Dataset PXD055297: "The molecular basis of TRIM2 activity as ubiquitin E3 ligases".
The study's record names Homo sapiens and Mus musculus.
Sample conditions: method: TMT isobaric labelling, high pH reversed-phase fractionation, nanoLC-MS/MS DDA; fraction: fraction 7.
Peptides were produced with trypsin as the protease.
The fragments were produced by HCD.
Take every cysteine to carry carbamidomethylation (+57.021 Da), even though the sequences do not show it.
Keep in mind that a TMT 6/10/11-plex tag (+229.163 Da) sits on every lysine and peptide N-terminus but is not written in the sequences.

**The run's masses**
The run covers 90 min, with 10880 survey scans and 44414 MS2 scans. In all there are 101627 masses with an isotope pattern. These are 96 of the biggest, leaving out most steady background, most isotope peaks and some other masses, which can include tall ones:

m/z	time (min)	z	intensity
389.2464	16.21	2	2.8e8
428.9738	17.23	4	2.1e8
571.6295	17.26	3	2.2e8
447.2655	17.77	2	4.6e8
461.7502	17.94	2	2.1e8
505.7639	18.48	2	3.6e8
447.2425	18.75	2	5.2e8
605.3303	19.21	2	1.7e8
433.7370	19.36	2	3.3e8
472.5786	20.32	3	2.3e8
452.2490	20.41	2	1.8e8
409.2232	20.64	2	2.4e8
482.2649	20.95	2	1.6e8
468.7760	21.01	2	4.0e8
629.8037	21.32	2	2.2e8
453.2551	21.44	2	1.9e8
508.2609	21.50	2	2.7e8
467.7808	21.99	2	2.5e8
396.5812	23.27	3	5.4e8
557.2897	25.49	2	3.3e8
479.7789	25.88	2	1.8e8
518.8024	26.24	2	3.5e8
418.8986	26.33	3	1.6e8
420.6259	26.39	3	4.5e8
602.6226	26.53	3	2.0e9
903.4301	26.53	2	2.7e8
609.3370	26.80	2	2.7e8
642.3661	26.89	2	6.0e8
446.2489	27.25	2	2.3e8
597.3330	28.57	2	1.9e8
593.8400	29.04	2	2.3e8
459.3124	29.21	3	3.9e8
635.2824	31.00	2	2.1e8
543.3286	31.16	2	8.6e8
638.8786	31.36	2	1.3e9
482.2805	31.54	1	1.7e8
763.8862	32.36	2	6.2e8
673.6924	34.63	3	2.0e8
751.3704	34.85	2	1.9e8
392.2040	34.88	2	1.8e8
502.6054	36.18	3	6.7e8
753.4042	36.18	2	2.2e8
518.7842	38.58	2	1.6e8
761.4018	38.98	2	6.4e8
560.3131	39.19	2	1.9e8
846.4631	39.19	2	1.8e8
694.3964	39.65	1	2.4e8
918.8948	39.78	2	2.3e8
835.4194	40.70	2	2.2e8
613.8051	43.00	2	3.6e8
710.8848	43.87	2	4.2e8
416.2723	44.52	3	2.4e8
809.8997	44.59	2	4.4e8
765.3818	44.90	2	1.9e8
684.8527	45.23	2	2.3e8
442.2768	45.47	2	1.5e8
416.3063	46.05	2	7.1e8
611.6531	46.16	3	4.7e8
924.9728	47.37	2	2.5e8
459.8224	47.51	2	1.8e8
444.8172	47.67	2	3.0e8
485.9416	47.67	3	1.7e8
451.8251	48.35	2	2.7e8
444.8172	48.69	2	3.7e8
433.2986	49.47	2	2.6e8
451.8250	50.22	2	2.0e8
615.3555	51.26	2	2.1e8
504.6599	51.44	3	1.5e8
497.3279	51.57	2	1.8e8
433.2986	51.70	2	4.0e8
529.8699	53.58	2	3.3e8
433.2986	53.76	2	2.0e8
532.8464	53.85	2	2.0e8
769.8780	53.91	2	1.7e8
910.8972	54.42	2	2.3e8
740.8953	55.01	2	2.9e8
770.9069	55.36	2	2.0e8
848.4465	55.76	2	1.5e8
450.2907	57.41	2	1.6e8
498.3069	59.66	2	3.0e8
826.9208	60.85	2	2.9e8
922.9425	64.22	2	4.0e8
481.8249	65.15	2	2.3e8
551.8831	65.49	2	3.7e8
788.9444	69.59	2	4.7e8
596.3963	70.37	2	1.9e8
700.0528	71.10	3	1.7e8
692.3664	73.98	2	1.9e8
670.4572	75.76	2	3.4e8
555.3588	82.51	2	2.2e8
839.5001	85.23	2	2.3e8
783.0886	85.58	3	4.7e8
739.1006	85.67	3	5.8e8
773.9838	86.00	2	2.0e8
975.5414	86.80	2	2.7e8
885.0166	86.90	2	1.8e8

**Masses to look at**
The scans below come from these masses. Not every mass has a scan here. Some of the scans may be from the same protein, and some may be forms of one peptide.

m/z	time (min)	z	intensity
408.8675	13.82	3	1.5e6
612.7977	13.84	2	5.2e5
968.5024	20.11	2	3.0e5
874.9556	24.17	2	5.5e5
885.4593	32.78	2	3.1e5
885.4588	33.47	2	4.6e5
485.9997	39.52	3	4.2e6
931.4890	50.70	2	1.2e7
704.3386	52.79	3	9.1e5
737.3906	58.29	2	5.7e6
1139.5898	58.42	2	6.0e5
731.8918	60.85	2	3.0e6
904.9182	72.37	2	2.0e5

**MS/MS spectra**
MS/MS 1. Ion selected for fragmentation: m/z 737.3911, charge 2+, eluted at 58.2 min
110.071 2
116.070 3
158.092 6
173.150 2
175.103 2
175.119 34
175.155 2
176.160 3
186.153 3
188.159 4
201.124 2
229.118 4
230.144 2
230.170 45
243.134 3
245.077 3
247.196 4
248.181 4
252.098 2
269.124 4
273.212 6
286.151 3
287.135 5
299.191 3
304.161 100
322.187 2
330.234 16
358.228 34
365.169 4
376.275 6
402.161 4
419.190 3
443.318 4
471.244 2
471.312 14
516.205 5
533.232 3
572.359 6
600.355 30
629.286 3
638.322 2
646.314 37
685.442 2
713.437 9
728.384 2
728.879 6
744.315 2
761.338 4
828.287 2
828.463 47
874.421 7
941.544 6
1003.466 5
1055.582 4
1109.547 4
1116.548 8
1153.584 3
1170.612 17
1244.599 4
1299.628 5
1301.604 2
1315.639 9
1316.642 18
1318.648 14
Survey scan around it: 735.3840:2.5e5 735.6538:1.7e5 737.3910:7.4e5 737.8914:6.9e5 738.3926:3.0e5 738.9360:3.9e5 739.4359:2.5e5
Sequence: QLELDLNDER 0.99
Explained peaks: y1 175.119; y2 304.161; y3 419.190; y4 533.232; y5 646.314; y6 761.338; y7 874.421; y8 1003.466; y9 1116.548; b1 358.228; b2 471.312; b3 600.355; b4 713.437; b5 828.463; b6 941.544; b7 1055.582; b8 1170.612; y1-NH3 158.092; y2-H2O 286.151; y2-NH3 287.135; y3-NH3 402.161; y4-NH3 516.205; y5-NH3 629.286; y6-NH3 744.315; b8-NH3 1153.584; a1 330.234; a2 443.318; a3 572.359; a4 685.442; parent-H2O^2 728.384; parent-NH3^2 728.879; int LD-CO 201.124; int LD 229.118; int LE 243.134; int DE 245.077; int LELD 471.244; whole tag 230.170

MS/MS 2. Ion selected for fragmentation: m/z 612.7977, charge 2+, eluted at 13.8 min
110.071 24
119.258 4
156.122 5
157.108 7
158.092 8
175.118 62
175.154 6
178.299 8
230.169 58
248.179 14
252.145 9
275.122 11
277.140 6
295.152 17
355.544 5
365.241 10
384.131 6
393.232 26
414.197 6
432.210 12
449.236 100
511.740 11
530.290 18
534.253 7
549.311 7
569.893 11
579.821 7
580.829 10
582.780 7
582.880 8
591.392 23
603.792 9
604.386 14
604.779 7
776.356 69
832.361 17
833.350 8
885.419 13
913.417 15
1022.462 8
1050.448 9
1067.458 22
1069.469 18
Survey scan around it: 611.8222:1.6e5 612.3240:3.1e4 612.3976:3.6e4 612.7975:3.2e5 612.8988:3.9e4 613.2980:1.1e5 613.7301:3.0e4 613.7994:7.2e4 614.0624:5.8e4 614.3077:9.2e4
Sequence: YHMDHHR 0.90
Explained peaks: y1 175.118; y3 449.236; y6 832.361; b1 393.232; b2 530.290; b4 776.356; b5 913.417; y1-H2O 157.108; y1-NH3 158.092; y2-NH3 295.152; y3-NH3 432.210; a1 365.241; a5 885.419; parent-H2O^2 603.792; int HH 275.122; int HMD 384.131; imm(H) 110.071; whole tag 230.169

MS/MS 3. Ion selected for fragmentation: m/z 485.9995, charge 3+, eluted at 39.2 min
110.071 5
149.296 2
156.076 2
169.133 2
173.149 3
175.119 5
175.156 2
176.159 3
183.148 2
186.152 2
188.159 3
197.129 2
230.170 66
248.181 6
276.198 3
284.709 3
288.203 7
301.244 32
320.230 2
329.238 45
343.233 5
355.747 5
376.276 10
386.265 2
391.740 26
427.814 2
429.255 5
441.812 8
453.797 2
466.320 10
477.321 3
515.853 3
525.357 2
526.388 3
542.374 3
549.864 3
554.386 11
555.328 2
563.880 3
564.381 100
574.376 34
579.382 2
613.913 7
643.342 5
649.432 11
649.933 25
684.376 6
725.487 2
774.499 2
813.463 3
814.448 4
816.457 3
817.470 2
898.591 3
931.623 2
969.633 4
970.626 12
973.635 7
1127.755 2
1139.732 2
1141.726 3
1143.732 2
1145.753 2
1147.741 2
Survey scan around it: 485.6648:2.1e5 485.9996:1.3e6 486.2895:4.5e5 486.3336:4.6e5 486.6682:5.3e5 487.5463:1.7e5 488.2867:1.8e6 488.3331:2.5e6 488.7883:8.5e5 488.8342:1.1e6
Sequence: VPVKPTK 0.99
Explained peaks: y1 376.276; y2 477.321; y3 574.376; y4^2 466.320; y5^2 515.853; y6 1127.755; y6^2 564.381; b1 329.238; b3 525.357; b4^2 441.812; a1 301.244; int PV-CO 169.133; int PV 197.129; int PVK 554.386; whole tag 230.170

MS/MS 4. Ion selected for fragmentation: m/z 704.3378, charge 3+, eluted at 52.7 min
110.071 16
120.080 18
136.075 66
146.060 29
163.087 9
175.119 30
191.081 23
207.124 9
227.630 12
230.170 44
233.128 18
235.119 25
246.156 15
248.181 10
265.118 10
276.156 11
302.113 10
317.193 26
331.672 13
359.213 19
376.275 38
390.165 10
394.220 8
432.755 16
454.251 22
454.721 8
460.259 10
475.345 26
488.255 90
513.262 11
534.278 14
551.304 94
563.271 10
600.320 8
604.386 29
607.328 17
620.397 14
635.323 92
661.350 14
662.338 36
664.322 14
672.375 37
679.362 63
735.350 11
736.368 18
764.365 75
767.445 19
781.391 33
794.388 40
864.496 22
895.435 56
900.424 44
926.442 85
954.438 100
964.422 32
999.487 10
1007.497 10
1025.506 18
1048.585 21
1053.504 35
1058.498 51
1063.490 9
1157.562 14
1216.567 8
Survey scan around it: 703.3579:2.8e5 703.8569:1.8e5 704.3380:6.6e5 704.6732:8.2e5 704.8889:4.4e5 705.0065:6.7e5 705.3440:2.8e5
Sequence: EEFEW[Trp->Kynurenin]VYTDQPHAAR 0.90
Explained peaks: y1 175.119; y2 246.156; y3 317.193; y4 454.251; y4^2 227.630; y5 551.304; y5^2 276.156; y6 679.362; y7 794.388; y8 895.435; y9 1058.498; y10 1157.562; b1 359.213; b2 488.255; b3 635.323; b4 764.365; b5 954.438; b6 1053.504; b7 1216.567; y5-NH3 534.278; y6-NH3 662.338; y6-NH3^2 331.672; a2 460.259; a3 607.328; a4 736.368; a5 926.442; a6 1025.506; int PH-CO 207.124; int PH 235.119; int YT 265.118; imm(H) 110.071; imm(F) 120.080; imm(Y) 136.075; whole tag 230.170

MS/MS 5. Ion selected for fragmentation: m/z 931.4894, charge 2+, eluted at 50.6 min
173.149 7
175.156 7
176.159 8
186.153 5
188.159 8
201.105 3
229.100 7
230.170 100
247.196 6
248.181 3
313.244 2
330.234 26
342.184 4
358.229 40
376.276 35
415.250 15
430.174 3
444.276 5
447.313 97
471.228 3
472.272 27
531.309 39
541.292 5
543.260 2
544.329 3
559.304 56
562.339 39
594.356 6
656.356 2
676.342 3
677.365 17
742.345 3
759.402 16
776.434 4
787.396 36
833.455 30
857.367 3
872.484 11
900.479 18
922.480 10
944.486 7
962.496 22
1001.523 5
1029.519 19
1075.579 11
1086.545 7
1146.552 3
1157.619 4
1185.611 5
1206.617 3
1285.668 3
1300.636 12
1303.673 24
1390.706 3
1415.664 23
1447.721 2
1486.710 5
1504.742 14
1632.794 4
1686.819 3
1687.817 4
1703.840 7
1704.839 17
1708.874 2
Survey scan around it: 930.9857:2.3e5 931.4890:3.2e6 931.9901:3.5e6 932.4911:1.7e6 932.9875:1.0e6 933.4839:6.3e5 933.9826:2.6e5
Sequence: QGGSPMIEGVDDAK 0.99
Explained peaks: y1 376.276; y2 447.313; y3 562.339; y4 677.365; y5 776.434; y6 833.455; y7 962.496; y8 1075.579; y9 1206.617; y10 1303.673; y11 1390.706; y12 1447.721; y13 1504.742; b1 358.229; b2 415.250; b3 472.272; b4 559.304; b5 656.356; b6 787.396; b7 900.479; b8 1029.519; b9 1086.545; b10 1185.611; b11 1300.636; b12 1415.664; b13 1486.710; y3-H2O 544.329; y5-NH3 759.402; y7-H2O 944.486; y10-H2O 1285.668; b4-H2O 541.292; a1 330.234; a3 444.276; a4 531.309; a7 872.484; a8 1001.523; a10 1157.619; parent-H2O^2 922.480; int PM-CO 201.105; int PM 229.100; int PMI 342.184; int PMIE 471.228; whole tag 230.170

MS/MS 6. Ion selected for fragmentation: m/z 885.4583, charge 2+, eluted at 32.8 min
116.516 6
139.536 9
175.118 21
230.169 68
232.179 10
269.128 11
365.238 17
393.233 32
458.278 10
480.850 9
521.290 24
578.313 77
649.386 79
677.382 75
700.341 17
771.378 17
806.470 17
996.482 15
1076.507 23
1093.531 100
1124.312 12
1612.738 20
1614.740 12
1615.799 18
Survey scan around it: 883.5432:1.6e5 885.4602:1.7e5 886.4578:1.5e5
Sequence: YQGVPPQAPGNAGER 0.99
Explained peaks: y1 175.118; y7 700.341; y8 771.378; y10 996.482; y11 1093.531; b1 393.233; b2 521.290; b3 578.313; b4 677.382; y11-NH3 1076.507; a1 365.238; a4 649.386; whole tag 230.169

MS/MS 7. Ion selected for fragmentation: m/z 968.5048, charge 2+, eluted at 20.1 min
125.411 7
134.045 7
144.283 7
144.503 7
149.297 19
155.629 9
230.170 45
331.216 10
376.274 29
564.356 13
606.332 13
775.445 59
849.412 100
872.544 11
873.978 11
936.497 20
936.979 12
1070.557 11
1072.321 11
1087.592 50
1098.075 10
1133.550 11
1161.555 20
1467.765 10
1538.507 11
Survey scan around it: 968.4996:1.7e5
Sequence: TSSTQDPSQPNSTK 0.90
Explained peaks: y1 376.274; y3 564.356; y5 775.445; y8 1087.592; b1 331.216; b4 606.332; b6 849.412; b9 1161.555; y8-NH3 1070.557; whole tag 230.170

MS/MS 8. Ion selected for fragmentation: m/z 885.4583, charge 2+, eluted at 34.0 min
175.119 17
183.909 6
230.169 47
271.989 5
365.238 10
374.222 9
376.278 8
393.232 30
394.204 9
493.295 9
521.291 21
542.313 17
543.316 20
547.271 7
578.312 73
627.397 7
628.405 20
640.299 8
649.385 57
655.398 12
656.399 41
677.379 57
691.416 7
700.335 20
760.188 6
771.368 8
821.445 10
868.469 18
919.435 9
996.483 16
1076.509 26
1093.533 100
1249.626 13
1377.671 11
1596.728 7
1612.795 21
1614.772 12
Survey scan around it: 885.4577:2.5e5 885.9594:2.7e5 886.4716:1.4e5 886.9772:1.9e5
Same precursor as scan 6. Shared peaks include that scan's b2, b3, b4, y1, y7, y8, y10 and y11.
Sequence: YQGVPPQAPGNAGER 0.99
Explained peaks: y1 175.119; y7 700.335; y8 771.368; y10 996.483; y11 1093.533; y11^2 547.271; y13 1249.626; y14 1377.671; b1 393.232; b2 521.291; b3 578.312; b4 677.379; y11-NH3 1076.509; a1 365.238; a2 493.295; a4 649.385; int PPQA 394.204; whole tag 230.169

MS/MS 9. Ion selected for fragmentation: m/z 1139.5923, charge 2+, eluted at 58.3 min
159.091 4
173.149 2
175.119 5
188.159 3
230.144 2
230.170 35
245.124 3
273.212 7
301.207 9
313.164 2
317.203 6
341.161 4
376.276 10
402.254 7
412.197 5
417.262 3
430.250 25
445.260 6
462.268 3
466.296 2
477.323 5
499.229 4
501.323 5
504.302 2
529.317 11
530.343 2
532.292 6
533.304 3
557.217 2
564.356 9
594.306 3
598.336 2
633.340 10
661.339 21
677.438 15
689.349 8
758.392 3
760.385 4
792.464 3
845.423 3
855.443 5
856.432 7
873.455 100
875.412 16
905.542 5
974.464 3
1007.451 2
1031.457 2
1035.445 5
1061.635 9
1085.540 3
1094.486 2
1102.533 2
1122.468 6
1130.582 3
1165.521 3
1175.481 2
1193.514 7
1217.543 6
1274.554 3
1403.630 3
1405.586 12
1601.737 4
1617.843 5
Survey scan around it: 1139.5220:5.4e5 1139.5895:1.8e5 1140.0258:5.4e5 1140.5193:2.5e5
Sequence: SQSEPSEQDGVLDLSTK 0.99
Explained peaks: y1 376.276; y2 477.323; y3 564.356; y4 677.438; y5 792.464; y6 905.542; y8 1061.635; y13 1617.843; b1 317.203; b2 445.260; b3 532.292; b4 661.339; b5 758.392; b6 845.423; b7 974.464; b8 1102.533; b9 1217.543; b10 1274.554; b13 1601.737; a2 417.262; a3 504.302; a4 633.340; parent-H2O^2 1130.582; int PSEQD 557.217; whole tag 230.170
Likely co-fragmented peptide: AEVCADCSAPDPGWASISR [z=2] - y1 175.119; b2 430.250; y4 462.268; b3 529.317; y5 533.304; b4 689.349; b5 760.385; y8 873.455; b6 875.412; b7 1035.445; y10 1085.540; b8 1122.468; b9 1193.514; y13 1403.630; b11 1405.586

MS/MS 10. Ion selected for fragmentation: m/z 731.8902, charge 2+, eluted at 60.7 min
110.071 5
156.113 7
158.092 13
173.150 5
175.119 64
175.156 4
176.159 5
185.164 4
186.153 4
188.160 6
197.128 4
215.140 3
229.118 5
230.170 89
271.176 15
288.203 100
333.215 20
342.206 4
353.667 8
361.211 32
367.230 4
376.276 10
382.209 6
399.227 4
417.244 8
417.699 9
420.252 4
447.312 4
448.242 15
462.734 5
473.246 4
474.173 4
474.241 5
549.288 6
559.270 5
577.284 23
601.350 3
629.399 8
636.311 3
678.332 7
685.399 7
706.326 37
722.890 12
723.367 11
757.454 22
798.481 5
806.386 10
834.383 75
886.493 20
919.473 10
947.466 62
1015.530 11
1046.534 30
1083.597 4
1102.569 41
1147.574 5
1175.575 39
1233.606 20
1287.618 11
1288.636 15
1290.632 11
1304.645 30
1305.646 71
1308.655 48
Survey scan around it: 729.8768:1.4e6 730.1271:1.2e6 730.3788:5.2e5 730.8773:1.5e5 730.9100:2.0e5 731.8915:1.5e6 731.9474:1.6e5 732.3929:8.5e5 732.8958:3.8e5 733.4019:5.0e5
Sequence: MSEEQLVELR 0.99
Explained peaks: y1 175.119; y2 288.203; y3 417.244; y5 629.399; y6 757.454; y7 886.493; y8 1015.530; y9 1102.569; b1 361.211; b2 448.242; b3 577.284; b4 706.326; b5 834.383; b6 947.466; b7 1046.534; b8 1175.575; y1-NH3 158.092; y2-NH3 271.176; b3-H2O 559.270; a1 333.215; a2 420.252; a3 549.288; a4 678.332; a5 806.386; a6 919.473; parent-H2O^2 722.890; int VE 229.118; whole tag 230.170

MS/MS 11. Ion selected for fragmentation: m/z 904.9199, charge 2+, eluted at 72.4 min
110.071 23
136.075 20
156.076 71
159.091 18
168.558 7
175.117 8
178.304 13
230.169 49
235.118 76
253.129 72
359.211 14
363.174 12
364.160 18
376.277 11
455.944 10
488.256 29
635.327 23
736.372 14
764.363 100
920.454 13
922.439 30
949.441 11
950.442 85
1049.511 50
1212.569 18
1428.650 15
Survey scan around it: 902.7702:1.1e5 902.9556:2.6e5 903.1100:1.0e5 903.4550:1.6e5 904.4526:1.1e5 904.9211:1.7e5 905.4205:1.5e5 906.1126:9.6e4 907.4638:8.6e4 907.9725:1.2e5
Compared with scan 4, the neutral mass is about 302.17 Da lighter. Recurring here: that scan's b1, b2, b3 and b4.
Sequence: EEFEWVYTDQPH 0.99
Explained peaks: y1 156.076; y2 253.129; b1 359.211; b2 488.256; b3 635.327; b4 764.363; b5 950.442; b6 1049.511; b7 1212.569; b9 1428.650; y2-H2O 235.118; y3-H2O 363.174; y3-NH3 364.160; a4 736.372; imm(H) 110.071; imm(Y) 136.075; imm(W) 159.091; whole tag 230.169

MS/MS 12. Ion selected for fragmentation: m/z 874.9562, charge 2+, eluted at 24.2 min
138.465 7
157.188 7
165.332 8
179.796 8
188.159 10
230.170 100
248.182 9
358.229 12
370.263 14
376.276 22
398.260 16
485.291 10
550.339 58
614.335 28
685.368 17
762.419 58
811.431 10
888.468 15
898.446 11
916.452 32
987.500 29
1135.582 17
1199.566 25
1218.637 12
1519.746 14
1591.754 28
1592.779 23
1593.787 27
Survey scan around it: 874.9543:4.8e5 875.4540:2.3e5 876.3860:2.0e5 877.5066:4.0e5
Sequence: PASEASGSAPDSSK 0.99
Explained peaks: y1 376.276; y3 550.339; y5 762.419; y10 1135.582; b2 398.260; b3 485.291; b4 614.335; b5 685.368; b8 916.452; b9 987.500; b11 1199.566; b8-H2O 898.446; a2 370.263; whole tag 230.170

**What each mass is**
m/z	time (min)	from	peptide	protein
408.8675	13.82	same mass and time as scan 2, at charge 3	YHMDHHR	Degs1
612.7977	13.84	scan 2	YHMDHHR	Degs1
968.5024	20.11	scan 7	TSSTQDPSQPNSTK	Lcor
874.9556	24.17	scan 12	PASEASGSAPDSSK	Spats2
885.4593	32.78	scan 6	YQGVPPQAPGNAGER	Spats2
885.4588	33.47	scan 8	YQGVPPQAPGNAGER	Spats2
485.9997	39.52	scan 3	VPVKPTK	Myo5a
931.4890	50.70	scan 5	QGGSPMIEGVDDAK	Myo5a
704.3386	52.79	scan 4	EEFEW[Trp->Kynurenin]VYTDQPHAAR	Degs1
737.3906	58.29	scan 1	QLELDLNDER	Myo5a
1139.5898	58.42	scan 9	SQSEPSEQDGVLDLSTK	Lcor
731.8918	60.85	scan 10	MSEEQLVELR	Spats2
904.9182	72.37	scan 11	EEFEWVYTDQPH	Degs1

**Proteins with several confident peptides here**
- Scans 1, 3 and 5: 3 peptides of Unconventional myosin-Va (Myo5a, Q99104). These scans cover residues 290-303, 615-621 and 1066-1075 of its 1853 residues.
- Scans 2, 4 and 11: 3 peptides of Sphingolipid delta(4)-desaturase DES1 (Degs1, O09005). These scans cover residues 8-22 and 127-133 of its 323 residues.
- Scans 6, 8, 10 and 12: 3 peptides of Spermatogenesis-associated serine-rich protein 2 (Spats2, Q8K1N4). These scans cover residues 98-111, 323-332 and 488-502 of its 545 residues.
- Scans 7 and 9: 2 peptides of Ligand-dependent corepressor (Lcor, Q6ZPI3). These scans cover residues 16-29 and 72-88 of its 433 residues.